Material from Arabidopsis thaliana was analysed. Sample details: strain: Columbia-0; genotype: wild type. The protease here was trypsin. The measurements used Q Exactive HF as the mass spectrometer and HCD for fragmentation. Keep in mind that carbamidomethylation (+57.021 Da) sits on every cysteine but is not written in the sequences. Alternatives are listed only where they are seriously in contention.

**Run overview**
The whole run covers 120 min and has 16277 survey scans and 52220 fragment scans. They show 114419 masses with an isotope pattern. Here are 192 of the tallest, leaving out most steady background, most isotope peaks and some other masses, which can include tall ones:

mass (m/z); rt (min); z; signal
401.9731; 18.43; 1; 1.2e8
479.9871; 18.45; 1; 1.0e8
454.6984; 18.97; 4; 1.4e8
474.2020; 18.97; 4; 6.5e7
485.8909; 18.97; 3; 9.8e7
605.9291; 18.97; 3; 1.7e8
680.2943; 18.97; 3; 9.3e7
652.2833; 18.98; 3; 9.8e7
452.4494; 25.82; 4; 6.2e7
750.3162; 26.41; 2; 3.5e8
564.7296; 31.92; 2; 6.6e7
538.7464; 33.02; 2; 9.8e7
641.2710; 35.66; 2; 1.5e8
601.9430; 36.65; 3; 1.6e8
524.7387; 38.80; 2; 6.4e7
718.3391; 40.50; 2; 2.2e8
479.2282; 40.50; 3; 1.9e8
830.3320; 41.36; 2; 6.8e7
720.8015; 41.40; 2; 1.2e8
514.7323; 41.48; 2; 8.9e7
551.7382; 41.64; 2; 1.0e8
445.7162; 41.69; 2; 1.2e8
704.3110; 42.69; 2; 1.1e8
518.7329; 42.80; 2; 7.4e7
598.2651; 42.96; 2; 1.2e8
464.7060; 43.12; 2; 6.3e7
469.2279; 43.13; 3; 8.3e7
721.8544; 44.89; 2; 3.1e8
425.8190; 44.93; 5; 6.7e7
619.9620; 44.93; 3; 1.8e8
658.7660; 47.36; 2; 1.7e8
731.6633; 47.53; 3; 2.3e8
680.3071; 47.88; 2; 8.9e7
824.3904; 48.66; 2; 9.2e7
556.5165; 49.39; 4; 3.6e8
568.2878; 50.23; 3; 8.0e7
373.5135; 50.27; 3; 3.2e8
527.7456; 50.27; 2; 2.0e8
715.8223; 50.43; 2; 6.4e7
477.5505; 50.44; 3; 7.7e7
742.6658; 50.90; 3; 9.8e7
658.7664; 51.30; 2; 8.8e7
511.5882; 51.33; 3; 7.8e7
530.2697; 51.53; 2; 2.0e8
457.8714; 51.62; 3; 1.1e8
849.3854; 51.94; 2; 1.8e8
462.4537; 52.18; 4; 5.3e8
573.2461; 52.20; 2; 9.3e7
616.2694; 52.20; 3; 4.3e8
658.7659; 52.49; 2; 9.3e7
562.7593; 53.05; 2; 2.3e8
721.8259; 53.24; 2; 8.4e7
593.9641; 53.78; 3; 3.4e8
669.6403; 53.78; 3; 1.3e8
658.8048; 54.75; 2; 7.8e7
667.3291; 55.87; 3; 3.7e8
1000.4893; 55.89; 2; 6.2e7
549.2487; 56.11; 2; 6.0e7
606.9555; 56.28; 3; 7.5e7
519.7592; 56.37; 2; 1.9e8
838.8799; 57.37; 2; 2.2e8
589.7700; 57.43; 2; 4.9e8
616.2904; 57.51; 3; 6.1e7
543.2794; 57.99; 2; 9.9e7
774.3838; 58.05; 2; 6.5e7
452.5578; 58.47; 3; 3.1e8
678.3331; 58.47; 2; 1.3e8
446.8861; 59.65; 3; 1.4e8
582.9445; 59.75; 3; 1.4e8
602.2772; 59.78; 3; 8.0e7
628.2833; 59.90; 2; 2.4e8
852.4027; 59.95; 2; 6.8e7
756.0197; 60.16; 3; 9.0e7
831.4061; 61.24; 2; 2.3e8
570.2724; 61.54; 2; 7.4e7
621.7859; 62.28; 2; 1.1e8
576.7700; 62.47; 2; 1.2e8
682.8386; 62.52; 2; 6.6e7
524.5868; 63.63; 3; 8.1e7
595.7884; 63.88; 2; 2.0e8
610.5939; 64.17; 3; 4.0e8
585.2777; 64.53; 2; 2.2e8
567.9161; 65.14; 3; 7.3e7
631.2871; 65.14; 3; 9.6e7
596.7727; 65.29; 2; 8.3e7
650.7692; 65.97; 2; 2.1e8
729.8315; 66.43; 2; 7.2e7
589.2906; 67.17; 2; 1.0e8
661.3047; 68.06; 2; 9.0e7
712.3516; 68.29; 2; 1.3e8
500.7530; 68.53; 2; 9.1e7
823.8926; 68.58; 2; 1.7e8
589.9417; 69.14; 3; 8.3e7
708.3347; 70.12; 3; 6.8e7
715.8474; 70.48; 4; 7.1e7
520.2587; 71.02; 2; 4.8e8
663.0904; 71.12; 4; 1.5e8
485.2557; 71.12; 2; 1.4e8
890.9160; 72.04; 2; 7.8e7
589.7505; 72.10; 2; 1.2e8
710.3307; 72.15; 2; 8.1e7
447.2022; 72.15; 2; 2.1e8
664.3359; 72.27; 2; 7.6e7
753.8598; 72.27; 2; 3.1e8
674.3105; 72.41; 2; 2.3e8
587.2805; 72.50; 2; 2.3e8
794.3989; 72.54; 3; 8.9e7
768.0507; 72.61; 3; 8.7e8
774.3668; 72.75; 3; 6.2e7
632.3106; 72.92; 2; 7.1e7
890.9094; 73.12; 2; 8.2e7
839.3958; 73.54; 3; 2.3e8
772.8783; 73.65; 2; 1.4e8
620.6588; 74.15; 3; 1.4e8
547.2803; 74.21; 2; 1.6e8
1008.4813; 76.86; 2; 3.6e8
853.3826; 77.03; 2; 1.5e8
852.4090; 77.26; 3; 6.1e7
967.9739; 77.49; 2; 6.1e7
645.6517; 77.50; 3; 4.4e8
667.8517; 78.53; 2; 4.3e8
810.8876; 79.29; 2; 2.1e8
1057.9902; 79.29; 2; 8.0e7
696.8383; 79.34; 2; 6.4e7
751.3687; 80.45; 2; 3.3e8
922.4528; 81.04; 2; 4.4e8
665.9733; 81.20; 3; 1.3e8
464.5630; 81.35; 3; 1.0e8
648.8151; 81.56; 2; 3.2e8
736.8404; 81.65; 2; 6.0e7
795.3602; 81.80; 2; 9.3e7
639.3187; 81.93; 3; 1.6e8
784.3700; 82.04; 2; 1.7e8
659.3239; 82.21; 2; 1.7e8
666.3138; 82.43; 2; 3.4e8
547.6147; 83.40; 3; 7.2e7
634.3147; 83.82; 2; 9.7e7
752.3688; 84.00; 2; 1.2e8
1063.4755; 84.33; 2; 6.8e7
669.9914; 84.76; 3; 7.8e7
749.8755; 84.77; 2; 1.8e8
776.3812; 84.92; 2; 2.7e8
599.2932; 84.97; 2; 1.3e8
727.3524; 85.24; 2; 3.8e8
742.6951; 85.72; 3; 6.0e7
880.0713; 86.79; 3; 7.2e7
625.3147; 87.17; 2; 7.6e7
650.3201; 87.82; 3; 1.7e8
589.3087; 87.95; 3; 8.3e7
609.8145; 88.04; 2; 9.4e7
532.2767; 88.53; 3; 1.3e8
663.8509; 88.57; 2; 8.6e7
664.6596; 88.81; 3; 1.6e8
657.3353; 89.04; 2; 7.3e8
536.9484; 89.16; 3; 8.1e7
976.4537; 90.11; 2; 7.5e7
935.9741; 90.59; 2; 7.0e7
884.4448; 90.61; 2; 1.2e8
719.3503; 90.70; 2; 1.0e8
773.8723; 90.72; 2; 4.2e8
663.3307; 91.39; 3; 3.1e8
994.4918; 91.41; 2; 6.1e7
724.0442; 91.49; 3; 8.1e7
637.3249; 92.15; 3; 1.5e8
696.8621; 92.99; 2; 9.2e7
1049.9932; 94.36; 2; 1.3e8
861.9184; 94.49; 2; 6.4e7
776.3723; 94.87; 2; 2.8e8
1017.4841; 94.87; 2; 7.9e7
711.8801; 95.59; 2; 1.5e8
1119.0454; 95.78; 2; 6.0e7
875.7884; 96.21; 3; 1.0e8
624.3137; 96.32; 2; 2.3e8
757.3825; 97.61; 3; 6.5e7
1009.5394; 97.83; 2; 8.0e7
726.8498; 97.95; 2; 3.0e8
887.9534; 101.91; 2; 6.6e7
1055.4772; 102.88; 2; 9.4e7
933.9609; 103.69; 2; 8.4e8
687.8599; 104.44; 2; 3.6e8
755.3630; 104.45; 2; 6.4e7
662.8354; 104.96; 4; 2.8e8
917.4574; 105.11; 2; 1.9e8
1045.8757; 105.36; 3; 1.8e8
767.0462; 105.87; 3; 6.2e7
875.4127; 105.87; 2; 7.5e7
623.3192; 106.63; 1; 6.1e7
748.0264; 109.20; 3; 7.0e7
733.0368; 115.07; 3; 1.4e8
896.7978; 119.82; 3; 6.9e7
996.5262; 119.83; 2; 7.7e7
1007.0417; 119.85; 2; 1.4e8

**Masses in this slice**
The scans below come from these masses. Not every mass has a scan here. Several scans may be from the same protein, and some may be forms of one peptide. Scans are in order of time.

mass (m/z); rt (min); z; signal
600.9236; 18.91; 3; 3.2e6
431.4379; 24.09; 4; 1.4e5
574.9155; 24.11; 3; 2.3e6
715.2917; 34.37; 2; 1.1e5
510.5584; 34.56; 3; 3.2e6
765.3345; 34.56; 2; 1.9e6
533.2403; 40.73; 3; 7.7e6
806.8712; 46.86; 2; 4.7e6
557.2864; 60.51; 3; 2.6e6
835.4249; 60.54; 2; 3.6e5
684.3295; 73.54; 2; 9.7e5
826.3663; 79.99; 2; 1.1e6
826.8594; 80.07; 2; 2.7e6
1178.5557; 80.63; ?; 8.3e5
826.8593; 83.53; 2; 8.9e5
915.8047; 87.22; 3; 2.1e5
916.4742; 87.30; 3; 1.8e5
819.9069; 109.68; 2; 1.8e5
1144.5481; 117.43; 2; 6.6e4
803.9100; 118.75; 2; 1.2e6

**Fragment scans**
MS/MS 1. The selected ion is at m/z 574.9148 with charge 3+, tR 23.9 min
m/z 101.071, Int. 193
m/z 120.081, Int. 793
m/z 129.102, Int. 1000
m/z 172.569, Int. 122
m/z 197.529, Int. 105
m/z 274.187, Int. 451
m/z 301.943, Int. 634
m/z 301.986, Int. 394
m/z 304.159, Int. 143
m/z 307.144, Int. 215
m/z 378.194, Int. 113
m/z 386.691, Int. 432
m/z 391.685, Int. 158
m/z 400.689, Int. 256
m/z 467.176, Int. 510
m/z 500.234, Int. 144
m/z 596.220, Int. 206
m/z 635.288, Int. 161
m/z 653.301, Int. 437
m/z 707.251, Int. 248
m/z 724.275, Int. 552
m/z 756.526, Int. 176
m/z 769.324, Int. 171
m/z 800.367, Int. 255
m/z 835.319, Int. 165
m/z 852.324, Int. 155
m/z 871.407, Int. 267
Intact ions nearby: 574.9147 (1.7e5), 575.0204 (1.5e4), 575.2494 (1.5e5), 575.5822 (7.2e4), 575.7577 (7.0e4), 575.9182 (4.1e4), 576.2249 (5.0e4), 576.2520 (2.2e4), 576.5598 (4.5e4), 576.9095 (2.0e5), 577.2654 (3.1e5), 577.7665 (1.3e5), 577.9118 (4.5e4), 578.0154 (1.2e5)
What each peak is: [(101.07, "imm. Q"), (120.08, "imm. F"), (129.10, "y1-H2O"), (307.14, "y2"), (391.69, "b6-H2O++"), (400.69, "b6++"), (467.18, "y3"), (500.23, "b8++"), (596.22, "y4"), (635.29, "b5-H2O"), (653.30, "b5"), (707.25, "y5-NH3"), (724.28, "y5"), (800.37, "b6"), (835.32, "y6-NH3"), (852.32, "y6"), (871.41, "b7")]
Best candidate: HREETFAQQECCK
Assignment confidence: 99%
From: Tetratricopeptide repeat (TPR)-like superfamily protein (At3g63095, A8MRN4)

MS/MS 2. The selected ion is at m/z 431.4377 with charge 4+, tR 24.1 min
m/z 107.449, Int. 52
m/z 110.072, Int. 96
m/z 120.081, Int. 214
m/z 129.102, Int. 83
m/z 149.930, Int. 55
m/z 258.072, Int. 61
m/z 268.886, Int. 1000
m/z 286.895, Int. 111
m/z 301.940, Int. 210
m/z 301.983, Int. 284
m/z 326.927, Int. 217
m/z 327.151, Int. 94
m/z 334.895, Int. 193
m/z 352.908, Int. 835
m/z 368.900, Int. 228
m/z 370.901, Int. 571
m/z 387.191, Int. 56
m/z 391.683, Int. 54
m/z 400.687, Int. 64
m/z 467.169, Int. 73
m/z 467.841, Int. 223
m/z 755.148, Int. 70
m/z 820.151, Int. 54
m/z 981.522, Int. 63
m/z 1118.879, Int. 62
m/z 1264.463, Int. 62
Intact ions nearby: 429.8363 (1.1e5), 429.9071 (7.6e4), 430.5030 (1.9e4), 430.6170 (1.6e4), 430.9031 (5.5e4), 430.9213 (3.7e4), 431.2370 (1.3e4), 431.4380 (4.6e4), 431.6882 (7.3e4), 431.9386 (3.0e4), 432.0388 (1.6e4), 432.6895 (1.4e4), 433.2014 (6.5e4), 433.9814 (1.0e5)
What each peak is: [(110.07, "imm. H"), (120.08, "imm. F"), (129.10, "y1-H2O"), (327.15, "b5++"), (391.68, "b6-H2O++"), (400.69, "b6++"), (467.17, "y3")]
Best candidate: HREETFAQQECCK
Assignment confidence: 90%
From: Tetratricopeptide repeat (TPR)-like superfamily protein (At3g63095, A8MRN4)

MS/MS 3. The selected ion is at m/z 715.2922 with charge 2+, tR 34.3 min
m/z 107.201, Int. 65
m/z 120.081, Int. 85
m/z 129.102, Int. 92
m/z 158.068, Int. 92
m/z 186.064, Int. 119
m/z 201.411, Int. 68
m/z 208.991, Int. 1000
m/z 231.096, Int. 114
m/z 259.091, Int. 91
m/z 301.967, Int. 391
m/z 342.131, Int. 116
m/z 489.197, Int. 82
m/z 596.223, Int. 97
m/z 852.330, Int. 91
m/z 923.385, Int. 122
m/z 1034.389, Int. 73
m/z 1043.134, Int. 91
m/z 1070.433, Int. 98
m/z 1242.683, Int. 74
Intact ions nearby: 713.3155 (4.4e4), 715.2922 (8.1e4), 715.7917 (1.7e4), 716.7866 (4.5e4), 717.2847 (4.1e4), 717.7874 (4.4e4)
What each peak is: [(120.08, "imm. F"), (129.10, "y1-H2O"), (231.10, "a2"), (259.09, "b2"), (342.13, "b3-H2O"), (489.20, "b4-H2O"), (596.22, "y4"), (852.33, "y6"), (1070.43, "y8")]
Best candidate: EETFAQQECCK
Assignment confidence: 99%
From: Tetratricopeptide repeat (TPR)-like superfamily protein (At3g63095, A8MRN4)

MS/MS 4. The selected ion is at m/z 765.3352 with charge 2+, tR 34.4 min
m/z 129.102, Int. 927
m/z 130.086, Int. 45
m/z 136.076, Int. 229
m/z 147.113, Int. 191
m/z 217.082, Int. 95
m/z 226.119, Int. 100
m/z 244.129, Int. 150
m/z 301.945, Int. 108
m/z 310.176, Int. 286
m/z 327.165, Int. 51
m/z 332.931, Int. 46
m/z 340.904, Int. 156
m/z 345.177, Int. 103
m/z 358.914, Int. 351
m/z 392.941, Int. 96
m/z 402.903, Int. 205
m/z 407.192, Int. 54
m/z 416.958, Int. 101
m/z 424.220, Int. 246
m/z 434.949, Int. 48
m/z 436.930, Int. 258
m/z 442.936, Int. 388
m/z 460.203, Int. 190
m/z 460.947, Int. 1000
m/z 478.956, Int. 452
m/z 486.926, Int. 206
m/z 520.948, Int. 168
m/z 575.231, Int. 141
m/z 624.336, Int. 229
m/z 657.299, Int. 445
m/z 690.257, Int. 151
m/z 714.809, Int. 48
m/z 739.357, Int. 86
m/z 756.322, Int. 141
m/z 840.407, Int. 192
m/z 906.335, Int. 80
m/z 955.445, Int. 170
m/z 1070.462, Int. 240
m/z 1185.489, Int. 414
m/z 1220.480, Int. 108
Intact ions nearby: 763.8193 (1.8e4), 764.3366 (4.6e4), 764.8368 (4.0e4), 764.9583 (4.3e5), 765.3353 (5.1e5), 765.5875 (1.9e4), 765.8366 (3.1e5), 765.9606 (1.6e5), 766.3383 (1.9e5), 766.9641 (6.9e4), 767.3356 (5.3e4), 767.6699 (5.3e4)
What each peak is: [(129.10, "y1-H2O"), (130.09, "y1-NH3"), (136.08, "imm. Y"), (147.11, "y1"), (217.08, "b2"), (244.13, "internal DK"), (310.18, "y2"), (327.17, "b3-H2O"), (345.18, "b3"), (407.19, "y3-NH3"), (424.22, "y3"), (460.20, "b4"), (575.23, "b5"), (624.34, "y5"), (657.30, "y11++"), (690.26, "b6"), (714.81, "y12++"), (739.36, "y6"), (756.32, "precursor-H2O++"), (840.41, "y7"), (906.34, "b8"), (955.45, "y8"), (1070.46, "y9"), (1185.49, "y10")]
Best candidate: TDKDDDTDSLNYK
Assignment confidence: 99%
From: Phosphoribosylformylglycinamidine cyclo-ligase, chloroplastic (PUR5, Q05728)

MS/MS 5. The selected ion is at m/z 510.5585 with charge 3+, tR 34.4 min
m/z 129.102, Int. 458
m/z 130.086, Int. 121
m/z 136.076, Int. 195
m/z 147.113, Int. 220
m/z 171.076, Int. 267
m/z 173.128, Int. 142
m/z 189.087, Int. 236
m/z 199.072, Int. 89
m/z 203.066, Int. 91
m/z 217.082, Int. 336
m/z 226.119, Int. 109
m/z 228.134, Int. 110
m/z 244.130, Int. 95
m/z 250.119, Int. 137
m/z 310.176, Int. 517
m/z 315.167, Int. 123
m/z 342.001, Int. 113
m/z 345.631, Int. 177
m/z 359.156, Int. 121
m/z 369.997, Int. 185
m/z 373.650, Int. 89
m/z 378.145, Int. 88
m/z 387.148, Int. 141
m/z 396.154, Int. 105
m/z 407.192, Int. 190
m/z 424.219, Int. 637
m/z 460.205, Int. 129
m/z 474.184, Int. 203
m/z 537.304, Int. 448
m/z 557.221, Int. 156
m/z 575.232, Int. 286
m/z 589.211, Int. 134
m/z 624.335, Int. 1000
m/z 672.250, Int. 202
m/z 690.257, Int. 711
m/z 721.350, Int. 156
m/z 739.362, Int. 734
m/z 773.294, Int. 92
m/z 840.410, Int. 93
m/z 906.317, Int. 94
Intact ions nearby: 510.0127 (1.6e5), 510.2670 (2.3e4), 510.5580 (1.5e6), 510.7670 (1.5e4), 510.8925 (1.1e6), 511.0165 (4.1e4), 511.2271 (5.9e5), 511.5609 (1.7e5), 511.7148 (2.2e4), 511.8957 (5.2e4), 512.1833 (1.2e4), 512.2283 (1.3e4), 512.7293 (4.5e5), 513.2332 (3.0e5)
Same neutral mass as scan 4, at another charge and at about the same time. Shared peaks include that scan's b5, b6, y1, y2, y3, y5, y6 and y7.
What each peak is: [(129.10, "y1-H2O"), (130.09, "y1-NH3"), (136.08, "imm. Y"), (147.11, "y1"), (189.09, "a2"), (199.07, "b2-H2O"), (203.07, "internal DS"), (217.08, "b2"), (228.13, "internal LN"), (244.13, "internal DK"), (310.18, "y2"), (315.17, "internal SLN"), (345.63, "b6++"), (359.16, "internal DKD"), (387.15, "b7-H2O++"), (396.15, "b7++"), (407.19, "y3-NH3"), (424.22, "y3"), (460.21, "b4"), (474.18, "internal DKDD"), (537.30, "y4"), (557.22, "b5-H2O"), (575.23, "b5"), (624.34, "y5"), (672.25, "b6-H2O"), (690.26, "b6"), (721.35, "y6-H2O"), (739.36, "y6"), (773.29, "b7-H2O"), (840.41, "y7")]
Best candidate: TDKDDDTDSLNYK
Assignment confidence: 99%
From: Phosphoribosylformylglycinamidine cyclo-ligase, chloroplastic (PUR5, Q05728)

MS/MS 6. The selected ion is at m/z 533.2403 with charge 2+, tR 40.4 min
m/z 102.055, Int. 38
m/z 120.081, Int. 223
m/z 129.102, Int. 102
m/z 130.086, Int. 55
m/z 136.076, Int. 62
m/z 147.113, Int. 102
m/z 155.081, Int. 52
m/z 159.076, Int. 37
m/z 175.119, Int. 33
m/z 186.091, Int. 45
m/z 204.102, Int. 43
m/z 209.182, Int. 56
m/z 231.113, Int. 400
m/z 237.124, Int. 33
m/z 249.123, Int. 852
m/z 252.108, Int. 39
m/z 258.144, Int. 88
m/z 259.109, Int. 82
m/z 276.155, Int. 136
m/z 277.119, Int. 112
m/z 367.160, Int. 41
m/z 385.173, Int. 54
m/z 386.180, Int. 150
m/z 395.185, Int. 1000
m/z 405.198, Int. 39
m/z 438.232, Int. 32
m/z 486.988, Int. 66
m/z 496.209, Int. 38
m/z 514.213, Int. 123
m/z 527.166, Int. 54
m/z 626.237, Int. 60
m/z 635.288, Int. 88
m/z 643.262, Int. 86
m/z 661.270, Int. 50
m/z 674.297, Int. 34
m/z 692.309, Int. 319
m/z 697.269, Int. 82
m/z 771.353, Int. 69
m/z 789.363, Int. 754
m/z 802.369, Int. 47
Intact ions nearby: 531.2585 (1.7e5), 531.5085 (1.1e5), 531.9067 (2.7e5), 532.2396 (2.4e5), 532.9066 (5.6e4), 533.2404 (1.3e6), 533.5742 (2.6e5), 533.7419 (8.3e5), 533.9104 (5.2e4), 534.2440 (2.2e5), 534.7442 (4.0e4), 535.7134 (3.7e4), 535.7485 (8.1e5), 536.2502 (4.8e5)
What each peak is: [(102.06, "a1"), (120.08, "imm. F"), (129.10, "y1-H2O"), (130.09, "y1-NH3"), (147.11, "y1"), (155.08, "internal PG"), (159.08, "internal GT"), (249.12, "a2"), (258.14, "y2-H2O"), (259.11, "b2-H2O"), (276.16, "y2"), (277.12, "b2"), (385.17, "internal PGTE"), (386.18, "y7-H2O++"), (395.19, "y7++"), (405.20, "y3"), (514.21, "internal PGTEE"), (635.29, "y5"), (674.30, "y6-H2O"), (692.31, "y6"), (771.35, "y7-H2O"), (789.36, "y7")]
Best candidate: EFPGTEEEK
Assignment confidence: 99%
From: ABC transporter F family member 1 (ABCF1, Q9FJH6)
Probably mixed in: NHCDVAVNSYYQK [z=3] - b2 252.11, y3 438.23, b4 527.17, b5 626.24, b6 697.27, y6 802.37

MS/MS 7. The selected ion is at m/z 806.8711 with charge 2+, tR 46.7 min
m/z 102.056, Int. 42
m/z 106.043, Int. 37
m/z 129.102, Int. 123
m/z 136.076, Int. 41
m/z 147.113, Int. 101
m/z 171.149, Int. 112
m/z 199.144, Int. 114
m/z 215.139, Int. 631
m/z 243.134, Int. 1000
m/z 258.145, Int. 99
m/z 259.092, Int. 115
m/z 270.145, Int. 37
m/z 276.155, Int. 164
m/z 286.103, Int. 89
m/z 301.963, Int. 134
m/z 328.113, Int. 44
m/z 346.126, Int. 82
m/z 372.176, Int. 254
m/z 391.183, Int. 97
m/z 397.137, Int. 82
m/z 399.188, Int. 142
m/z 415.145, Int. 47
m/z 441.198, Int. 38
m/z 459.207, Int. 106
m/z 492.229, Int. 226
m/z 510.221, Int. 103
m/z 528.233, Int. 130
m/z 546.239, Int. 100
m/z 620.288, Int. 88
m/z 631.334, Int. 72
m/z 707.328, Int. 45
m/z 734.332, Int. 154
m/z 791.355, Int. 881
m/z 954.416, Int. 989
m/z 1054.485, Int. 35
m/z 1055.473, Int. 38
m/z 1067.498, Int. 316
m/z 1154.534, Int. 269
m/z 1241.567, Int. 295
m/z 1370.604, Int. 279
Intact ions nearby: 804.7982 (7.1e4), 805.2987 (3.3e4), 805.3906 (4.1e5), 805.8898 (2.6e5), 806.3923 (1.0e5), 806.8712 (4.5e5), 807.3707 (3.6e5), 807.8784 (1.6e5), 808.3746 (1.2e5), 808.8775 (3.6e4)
What each peak is: [(102.06, "imm. E"), (129.10, "y1-H2O"), (136.08, "imm. Y"), (147.11, "y1"), (215.14, "a2"), (243.13, "b2"), (258.15, "y2-H2O"), (259.09, "internal EE"), (276.16, "y2"), (328.11, "internal EES-H2O"), (346.13, "internal EES"), (372.18, "b3"), (391.18, "y3"), (441.20, "b4-H2O"), (459.21, "b4"), (492.23, "y4"), (528.23, "b5-H2O"), (546.24, "b5"), (620.29, "y5"), (734.33, "y6"), (791.36, "y7"), (954.42, "y8"), (1067.50, "y9"), (1154.53, "y10"), (1241.57, "y11"), (1370.60, "y12")]
Best candidate: LEESSLYGNQTDEK
Assignment confidence: 99%
From: ZFYVE26-like TPR repeats domain-containing protein (C24_LOCUS8816, A0A5S9X165)

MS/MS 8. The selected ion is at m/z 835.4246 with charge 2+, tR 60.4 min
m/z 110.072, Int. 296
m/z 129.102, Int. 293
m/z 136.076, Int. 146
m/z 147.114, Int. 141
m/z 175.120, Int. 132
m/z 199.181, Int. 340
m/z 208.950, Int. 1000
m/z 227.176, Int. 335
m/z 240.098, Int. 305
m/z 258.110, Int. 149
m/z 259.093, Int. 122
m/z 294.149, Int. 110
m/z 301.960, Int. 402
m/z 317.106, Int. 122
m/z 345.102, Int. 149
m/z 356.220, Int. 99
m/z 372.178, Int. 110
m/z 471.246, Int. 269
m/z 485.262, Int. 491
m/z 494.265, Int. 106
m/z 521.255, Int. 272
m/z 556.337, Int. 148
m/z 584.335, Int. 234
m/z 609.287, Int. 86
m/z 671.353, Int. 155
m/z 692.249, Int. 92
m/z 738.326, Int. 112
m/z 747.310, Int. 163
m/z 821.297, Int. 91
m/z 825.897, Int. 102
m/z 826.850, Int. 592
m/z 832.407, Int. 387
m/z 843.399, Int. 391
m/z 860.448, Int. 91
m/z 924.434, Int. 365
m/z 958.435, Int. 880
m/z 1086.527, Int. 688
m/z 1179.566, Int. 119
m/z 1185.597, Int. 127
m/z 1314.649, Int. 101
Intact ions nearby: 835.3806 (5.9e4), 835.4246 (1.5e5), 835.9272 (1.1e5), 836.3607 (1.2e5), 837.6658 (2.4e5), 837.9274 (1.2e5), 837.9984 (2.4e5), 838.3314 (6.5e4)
What each peak is: [(136.08, "imm. Y"), (175.12, "y1"), (199.18, "a2"), (227.18, "b2"), (356.22, "b3"), (372.18, "internal LEE"), (471.25, "internal LEEV"), (485.26, "b4"), (556.34, "a5"), (584.34, "b5"), (671.35, "y5"), (843.40, "y7"), (958.44, "y8"), (1086.53, "y9"), (1185.60, "y10"), (1314.65, "y11")]
Best candidate: ILEEVKN(deam)GDYVAYR
Assignment confidence: 99%
From: Phosphoribosylformylglycinamidine cyclo-ligase, chloroplastic (PUR5, Q05728)

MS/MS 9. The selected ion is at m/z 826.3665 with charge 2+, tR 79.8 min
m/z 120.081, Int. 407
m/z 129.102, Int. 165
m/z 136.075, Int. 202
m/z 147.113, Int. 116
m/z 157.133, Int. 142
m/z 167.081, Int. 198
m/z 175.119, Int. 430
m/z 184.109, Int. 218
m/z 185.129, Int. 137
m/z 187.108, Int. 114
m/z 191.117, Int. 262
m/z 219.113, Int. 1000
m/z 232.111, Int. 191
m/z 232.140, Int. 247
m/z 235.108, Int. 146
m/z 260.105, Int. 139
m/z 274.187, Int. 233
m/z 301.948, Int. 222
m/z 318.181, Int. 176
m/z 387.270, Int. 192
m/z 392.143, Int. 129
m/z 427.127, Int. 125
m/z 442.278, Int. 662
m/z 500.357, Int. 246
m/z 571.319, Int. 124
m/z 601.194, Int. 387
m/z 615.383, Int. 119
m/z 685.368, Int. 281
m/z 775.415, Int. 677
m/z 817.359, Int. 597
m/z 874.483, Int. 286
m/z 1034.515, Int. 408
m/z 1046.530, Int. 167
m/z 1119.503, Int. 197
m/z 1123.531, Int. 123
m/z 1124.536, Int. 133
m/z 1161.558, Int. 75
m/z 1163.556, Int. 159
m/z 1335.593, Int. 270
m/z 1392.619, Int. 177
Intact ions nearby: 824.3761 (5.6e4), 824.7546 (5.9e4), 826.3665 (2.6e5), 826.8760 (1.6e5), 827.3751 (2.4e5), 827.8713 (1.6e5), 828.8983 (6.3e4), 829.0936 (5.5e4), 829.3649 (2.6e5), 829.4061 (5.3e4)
What each peak is: [(175.12, "y1"), (232.11, "a2"), (260.11, "b2"), (274.19, "y2"), (387.27, "y3"), (500.36, "y4"), (601.19, "b5-NH3"), (615.38, "y5"), (775.42, "y6"), (817.36, "precursor-H2O++"), (874.48, "y7"), (1034.52, "y8"), (1163.56, "y9"), (1392.62, "y11")]
Best candidate: QMDNECVCDLLVR
Assignment confidence: 99%
From: Tetratricopeptide repeat (TPR)-like superfamily protein (At3g63095, A8MRN4)

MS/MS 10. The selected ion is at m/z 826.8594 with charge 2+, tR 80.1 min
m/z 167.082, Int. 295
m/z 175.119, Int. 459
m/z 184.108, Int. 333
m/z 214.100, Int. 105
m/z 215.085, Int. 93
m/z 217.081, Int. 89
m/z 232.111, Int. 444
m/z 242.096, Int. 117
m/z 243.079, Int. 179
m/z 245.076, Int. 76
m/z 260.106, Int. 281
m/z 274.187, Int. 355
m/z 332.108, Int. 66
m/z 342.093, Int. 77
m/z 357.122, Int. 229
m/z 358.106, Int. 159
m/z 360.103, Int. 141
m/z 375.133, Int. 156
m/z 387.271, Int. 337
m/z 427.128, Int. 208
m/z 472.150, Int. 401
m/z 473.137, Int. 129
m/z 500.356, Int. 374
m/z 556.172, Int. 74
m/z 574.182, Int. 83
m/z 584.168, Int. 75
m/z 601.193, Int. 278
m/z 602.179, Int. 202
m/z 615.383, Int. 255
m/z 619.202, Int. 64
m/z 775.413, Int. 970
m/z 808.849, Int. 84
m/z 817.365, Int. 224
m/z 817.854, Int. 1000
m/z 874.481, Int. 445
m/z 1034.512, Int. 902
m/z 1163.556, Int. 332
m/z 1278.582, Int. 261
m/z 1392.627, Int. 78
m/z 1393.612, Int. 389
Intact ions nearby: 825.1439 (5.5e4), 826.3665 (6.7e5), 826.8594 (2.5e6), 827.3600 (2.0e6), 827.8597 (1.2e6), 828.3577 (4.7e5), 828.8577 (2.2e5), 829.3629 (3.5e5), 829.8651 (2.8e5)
Relative to scan 9, the neutral mass is about 0.99 Da heavier. Recurring here: scan 9's y2, y3, y4, y5, y6, y7, y8 and y9. Moved by the same mass: scan 9's y11 to 1393.61.
What each peak is: [(175.12, "y1"), (217.08, "internal N(deam)E-CO"), (232.11, "a2"), (242.10, "b2-H2O"), (243.08, "b2-NH3"), (245.08, "internal N(deam)E"), (260.11, "b2"), (274.19, "y2"), (342.09, "internal DN(deam)E-H2O"), (357.12, "b3-H2O"), (358.11, "b3-NH3"), (360.10, "internal DN(deam)E"), (375.13, "b3"), (387.27, "y3"), (472.15, "b4-H2O"), (473.14, "b4-NH3"), (500.36, "y4"), (601.19, "b5-H2O"), (602.18, "b5-NH3"), (615.38, "y5"), (619.20, "b5"), (775.41, "y6"), (817.85, "precursor-H2O++"), (874.48, "y7"), (1034.51, "y8"), (1163.56, "y9"), (1278.58, "y10"), (1393.61, "y11")]
Best candidate: QMDN(deam)ECVCDLLVR
Assignment confidence: 99%
From: Tetratricopeptide repeat (TPR)-like superfamily protein (At3g63095, A8MRN4)

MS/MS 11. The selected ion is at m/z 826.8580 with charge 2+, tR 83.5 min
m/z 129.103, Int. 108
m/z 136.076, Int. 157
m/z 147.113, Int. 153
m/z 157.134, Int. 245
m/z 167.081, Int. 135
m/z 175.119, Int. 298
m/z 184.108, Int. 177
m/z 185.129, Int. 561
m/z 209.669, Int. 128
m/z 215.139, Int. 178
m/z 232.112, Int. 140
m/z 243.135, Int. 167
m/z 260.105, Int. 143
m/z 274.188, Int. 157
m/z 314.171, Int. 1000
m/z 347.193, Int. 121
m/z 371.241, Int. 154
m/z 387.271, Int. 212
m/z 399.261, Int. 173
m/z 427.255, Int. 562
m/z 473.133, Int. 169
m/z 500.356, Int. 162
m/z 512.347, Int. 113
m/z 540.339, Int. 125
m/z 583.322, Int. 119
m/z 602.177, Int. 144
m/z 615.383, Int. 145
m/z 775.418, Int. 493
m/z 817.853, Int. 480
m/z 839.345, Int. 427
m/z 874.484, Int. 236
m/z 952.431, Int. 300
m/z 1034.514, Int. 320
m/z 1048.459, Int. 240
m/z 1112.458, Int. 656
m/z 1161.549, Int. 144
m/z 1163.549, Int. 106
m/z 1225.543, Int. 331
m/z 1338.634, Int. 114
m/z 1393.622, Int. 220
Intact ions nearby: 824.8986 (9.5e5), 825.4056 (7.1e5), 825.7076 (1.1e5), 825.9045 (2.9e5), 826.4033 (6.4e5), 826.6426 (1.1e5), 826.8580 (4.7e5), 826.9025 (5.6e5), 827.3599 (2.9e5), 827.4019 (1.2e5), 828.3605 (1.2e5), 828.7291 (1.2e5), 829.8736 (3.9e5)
Same precursor as scan 10, but 3 min later. The peaks in common include scan 10's y3, y4, y5, y6, y7, y8, y9 and y11.
What each peak is: [(175.12, "y1"), (232.11, "a2"), (260.11, "b2"), (274.19, "y2"), (387.27, "y3"), (473.13, "b4-NH3"), (500.36, "y4"), (602.18, "b5-NH3"), (615.38, "y5"), (775.42, "y6"), (817.85, "precursor-H2O++"), (874.48, "y7"), (1034.51, "y8"), (1163.55, "y9"), (1393.62, "y11")]
Best candidate: QMDN(deam)ECVCDLLVR
Assignment confidence: 95%
From: Tetratricopeptide repeat (TPR)-like superfamily protein (At3g63095, A8MRN4)

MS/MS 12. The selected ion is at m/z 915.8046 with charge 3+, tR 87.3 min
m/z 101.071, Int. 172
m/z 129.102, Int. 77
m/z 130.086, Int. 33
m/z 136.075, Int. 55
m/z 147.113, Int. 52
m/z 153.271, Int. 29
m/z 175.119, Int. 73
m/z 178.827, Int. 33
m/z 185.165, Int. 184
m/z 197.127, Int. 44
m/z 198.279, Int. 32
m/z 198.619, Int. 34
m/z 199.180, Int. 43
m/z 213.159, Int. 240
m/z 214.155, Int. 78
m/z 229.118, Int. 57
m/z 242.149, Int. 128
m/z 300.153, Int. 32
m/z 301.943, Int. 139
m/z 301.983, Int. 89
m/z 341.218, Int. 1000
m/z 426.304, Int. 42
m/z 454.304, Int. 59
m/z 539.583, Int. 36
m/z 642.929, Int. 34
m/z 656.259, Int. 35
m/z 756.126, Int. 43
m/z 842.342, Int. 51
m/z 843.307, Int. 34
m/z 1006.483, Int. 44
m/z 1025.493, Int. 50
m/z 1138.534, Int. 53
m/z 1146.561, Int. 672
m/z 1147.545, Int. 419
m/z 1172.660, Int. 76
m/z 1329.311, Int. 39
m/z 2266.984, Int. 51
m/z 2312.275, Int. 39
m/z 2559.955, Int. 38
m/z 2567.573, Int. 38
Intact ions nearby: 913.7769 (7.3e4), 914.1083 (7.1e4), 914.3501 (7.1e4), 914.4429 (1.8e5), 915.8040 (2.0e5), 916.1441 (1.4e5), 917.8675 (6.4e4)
What each peak is: [(101.07, "imm. Q"), (136.08, "imm. Y"), (175.12, "y1"), (185.17, "a2"), (213.16, "b2"), (214.16, "internal IQ-CO"), (242.15, "internal IQ"), (341.22, "b3"), (454.30, "b4"), (1025.49, "y9"), (1146.56, "y20++")]
Best candidate: VIQIPPPRPLCASQYALANYACSR
Assignment confidence: 60%
From: Tetratricopeptide repeat (TPR)-like superfamily protein (At3g63095, A8MRN4), if the peptide is right

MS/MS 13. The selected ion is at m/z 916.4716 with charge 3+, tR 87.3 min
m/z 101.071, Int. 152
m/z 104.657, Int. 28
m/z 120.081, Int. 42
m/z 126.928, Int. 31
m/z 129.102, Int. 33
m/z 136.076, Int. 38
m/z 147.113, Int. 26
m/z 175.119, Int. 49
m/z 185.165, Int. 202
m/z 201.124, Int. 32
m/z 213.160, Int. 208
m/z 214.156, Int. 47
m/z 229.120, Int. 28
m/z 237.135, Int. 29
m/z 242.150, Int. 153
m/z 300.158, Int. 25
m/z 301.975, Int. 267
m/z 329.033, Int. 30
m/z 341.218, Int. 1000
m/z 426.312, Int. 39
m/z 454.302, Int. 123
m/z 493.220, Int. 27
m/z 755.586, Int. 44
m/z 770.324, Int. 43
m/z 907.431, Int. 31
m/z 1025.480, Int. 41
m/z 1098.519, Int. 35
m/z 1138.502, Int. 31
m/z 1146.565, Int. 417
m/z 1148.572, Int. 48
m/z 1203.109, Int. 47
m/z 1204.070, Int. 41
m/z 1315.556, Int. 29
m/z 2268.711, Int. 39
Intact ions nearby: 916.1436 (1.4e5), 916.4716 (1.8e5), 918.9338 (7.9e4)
What each peak is: [(101.07, "imm. Q"), (136.08, "imm. Y"), (175.12, "y1"), (185.17, "a2"), (213.16, "b2"), (214.16, "internal IQ-CO"), (242.15, "internal IQ"), (341.22, "b3"), (454.30, "b4"), (493.22, "y4"), (770.32, "y6"), (1025.48, "y9"), (1146.57, "y20++"), (1203.11, "y21++")]
Best candidate: VIQIPPPRPLCASQYALANYACSR via the M+2 peak
Assignment confidence: 90%
From: Tetratricopeptide repeat (TPR)-like superfamily protein (At3g63095, A8MRN4)

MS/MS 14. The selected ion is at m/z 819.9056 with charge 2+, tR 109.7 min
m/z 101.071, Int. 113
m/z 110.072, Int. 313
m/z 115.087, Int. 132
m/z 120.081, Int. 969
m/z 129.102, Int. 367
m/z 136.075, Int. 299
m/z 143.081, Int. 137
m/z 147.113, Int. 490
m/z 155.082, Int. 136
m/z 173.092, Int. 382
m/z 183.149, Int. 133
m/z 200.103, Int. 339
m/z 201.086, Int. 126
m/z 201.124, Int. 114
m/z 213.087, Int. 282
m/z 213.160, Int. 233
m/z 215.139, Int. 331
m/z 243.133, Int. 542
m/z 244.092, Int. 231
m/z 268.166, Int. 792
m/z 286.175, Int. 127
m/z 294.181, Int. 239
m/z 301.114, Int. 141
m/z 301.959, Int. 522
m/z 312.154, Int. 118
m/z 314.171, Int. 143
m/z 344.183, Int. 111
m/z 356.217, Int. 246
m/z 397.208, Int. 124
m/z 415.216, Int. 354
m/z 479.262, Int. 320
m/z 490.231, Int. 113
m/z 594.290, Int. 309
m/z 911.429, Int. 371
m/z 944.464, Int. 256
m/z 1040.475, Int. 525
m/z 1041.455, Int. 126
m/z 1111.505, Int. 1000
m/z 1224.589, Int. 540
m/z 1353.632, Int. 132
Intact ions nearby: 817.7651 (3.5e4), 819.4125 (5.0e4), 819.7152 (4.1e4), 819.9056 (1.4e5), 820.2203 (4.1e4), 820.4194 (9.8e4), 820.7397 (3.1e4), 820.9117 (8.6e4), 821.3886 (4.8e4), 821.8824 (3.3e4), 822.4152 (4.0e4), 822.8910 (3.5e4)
What each peak is: [(120.08, "imm. F"), (129.10, "y1-H2O"), (147.11, "y1"), (155.08, "b2-H2O"), (173.09, "b2"), (201.09, "internal AE"), (215.14, "internal TL"), (243.13, "internal LE"), (268.17, "b3-H2O"), (286.18, "b3"), (294.18, "y2"), (301.11, "internal DNA"), (314.17, "internal ELA"), (344.18, "internal TLE"), (356.22, "internal LEL"), (397.21, "b4-H2O"), (415.22, "b4"), (479.26, "y4"), (594.29, "y5"), (911.43, "y7"), (1040.48, "y8"), (1111.51, "y9"), (1224.59, "y10"), (1353.63, "y11")]
Best candidate: ATLELAEW(diox)VDNAFK
Assignment confidence: 90%
From: ZFYVE26-like TPR repeats domain-containing protein (C24_LOCUS8816, A0A5S9X165)

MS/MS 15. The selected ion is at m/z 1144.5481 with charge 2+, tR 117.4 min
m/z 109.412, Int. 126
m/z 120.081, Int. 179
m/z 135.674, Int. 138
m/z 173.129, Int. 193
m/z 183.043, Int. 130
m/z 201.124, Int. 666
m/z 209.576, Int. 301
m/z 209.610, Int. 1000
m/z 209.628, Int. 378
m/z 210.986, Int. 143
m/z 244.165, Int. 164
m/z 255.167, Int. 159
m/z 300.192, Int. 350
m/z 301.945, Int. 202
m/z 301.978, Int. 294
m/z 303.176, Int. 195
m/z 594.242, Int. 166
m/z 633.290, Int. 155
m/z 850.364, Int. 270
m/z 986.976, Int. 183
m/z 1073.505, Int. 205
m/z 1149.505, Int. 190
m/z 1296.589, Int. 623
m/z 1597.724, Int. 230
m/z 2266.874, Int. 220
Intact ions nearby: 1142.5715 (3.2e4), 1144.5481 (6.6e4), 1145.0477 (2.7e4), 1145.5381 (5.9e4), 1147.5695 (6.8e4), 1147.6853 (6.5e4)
What each peak is: [(120.08, "imm. F"), (173.13, "a2"), (201.12, "b2"), (300.19, "b3"), (303.18, "y2"), (850.36, "y6"), (1149.51, "y9"), (1296.59, "y10"), (1597.72, "y13")]
Best candidate: SIVLDYSDVFDALCCNIQR
Assignment confidence: 90%
From: ZFYVE26-like TPR repeats domain-containing protein (C24_LOCUS8816, A0A5S9X165)

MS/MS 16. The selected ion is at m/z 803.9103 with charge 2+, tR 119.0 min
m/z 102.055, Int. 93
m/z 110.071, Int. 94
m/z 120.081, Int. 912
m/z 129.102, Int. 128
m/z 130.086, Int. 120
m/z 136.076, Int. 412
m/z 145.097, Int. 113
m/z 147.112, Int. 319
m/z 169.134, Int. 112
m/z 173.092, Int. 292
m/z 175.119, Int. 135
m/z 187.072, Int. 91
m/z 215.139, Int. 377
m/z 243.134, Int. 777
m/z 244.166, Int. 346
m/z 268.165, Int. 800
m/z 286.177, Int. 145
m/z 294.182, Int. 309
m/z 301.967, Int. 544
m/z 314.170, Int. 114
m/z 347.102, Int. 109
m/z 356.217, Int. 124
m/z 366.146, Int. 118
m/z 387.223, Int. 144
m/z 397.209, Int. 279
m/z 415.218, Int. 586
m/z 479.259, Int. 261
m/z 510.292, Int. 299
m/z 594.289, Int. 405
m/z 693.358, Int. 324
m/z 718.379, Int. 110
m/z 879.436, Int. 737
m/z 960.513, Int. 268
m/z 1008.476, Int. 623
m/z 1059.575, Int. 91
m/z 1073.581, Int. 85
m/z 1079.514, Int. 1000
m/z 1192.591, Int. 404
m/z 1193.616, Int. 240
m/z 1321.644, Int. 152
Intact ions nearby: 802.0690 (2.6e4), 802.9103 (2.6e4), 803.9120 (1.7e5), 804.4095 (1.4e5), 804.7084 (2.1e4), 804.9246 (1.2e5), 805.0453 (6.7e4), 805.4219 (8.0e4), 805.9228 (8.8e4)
Compared with scan 14, the neutral mass is about 31.99 Da lighter. Shared peaks include that scan's b2, b3, b4, y1, y2, y4 and y5. Shifted by that mass: that scan's y7 to 879.44, y8 to 1008.48, y9 to 1079.51, y10 to 1192.59, y11 to 1321.64.
What each peak is: [(102.06, "imm. E"), (120.08, "imm. F"), (129.10, "y1-H2O"), (130.09, "y1-NH3"), (145.10, "a2"), (147.11, "y1"), (173.09, "b2"), (215.14, "internal TL"), (243.13, "internal LE"), (268.17, "b3-H2O"), (286.18, "b3"), (294.18, "y2"), (314.17, "internal ELA"), (356.22, "internal LEL"), (387.22, "a4"), (397.21, "b4-H2O"), (415.22, "b4"), (479.26, "y4"), (510.29, "b5-H2O"), (594.29, "y5"), (693.36, "y6"), (879.44, "y7"), (1008.48, "y8"), (1079.51, "y9"), (1192.59, "y10"), (1321.64, "y11")]
Best candidate: ATLELAEWVDNAFK
Assignment confidence: 99%
From: ZFYVE26-like TPR repeats domain-containing protein (C24_LOCUS8816, A0A5S9X165)

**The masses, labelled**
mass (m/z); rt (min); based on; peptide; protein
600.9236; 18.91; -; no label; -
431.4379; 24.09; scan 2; HREETFAQQECCK; Tetratricopeptide repeat (TPR)-like superfamily protein (A8MRN4)
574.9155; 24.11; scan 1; HREETFAQQECCK; Tetratricopeptide repeat (TPR)-like superfamily protein (A8MRN4)
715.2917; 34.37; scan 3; EETFAQQECCK; Tetratricopeptide repeat (TPR)-like superfamily protein (A8MRN4)
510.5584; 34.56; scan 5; TDKDDDTDSLNYK; PUR5
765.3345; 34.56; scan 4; TDKDDDTDSLNYK; PUR5
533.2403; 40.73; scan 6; EFPGTEEEK; ABCF1
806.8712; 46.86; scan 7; LEESSLYGNQTDEK; ZFYVE26-like TPR repeats domain-containing protein (A0A5S9X165)
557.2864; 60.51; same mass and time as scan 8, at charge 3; ILEEVKN(deam)GDYVAYR; PUR5
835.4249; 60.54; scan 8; ILEEVKN(deam)GDYVAYR; PUR5
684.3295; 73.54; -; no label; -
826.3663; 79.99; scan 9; QMDNECVCDLLVR; Tetratricopeptide repeat (TPR)-like superfamily protein (A8MRN4)
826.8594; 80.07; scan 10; QMDN(deam)ECVCDLLVR; Tetratricopeptide repeat (TPR)-like superfamily protein (A8MRN4)
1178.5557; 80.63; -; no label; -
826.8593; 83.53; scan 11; QMDN(deam)ECVCDLLVR; Tetratricopeptide repeat (TPR)-like superfamily protein (A8MRN4)
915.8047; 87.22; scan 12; VIQIPPPRPLCASQYALANYACSR (uncertain); Tetratricopeptide repeat (TPR)-like superfamily protein (A8MRN4), if the peptide is right
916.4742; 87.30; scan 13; VIQIPPPRPLCASQYALANYACSR via the M+2 peak; Tetratricopeptide repeat (TPR)-like superfamily protein (A8MRN4)
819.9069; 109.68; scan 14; ATLELAEW(diox)VDNAFK; ZFYVE26-like TPR repeats domain-containing protein (A0A5S9X165)
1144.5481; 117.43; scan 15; SIVLDYSDVFDALCCNIQR; ZFYVE26-like TPR repeats domain-containing protein (A0A5S9X165)
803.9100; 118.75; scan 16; ATLELAEWVDNAFK; ZFYVE26-like TPR repeats domain-containing protein (A0A5S9X165)

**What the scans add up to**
- Scans 1, 2, 3, 9, 10, 11 and 13: 4 peptides of Tetratricopeptide repeat (TPR)-like superfamily protein (At3g63095, A8MRN4). These scans cover residues 23-46, 190-202 and 206-218 of its 250 residues. Scan 12 may belong here too.
- Scans 4, 5 and 8: 2 peptides of Phosphoribosylformylglycinamidine cyclo-ligase, chloroplastic (PUR5, Q05728). These scans cover residues 57-69 and 363-376 of its 389 residues.
- Scans 7, 14, 15 and 16: 3 peptides of ZFYVE26-like TPR repeats domain-containing protein (C24_LOCUS8816, A0A5S9X165). These scans cover residues 170-188, 461-474 and 799-812 of its 2487 residues.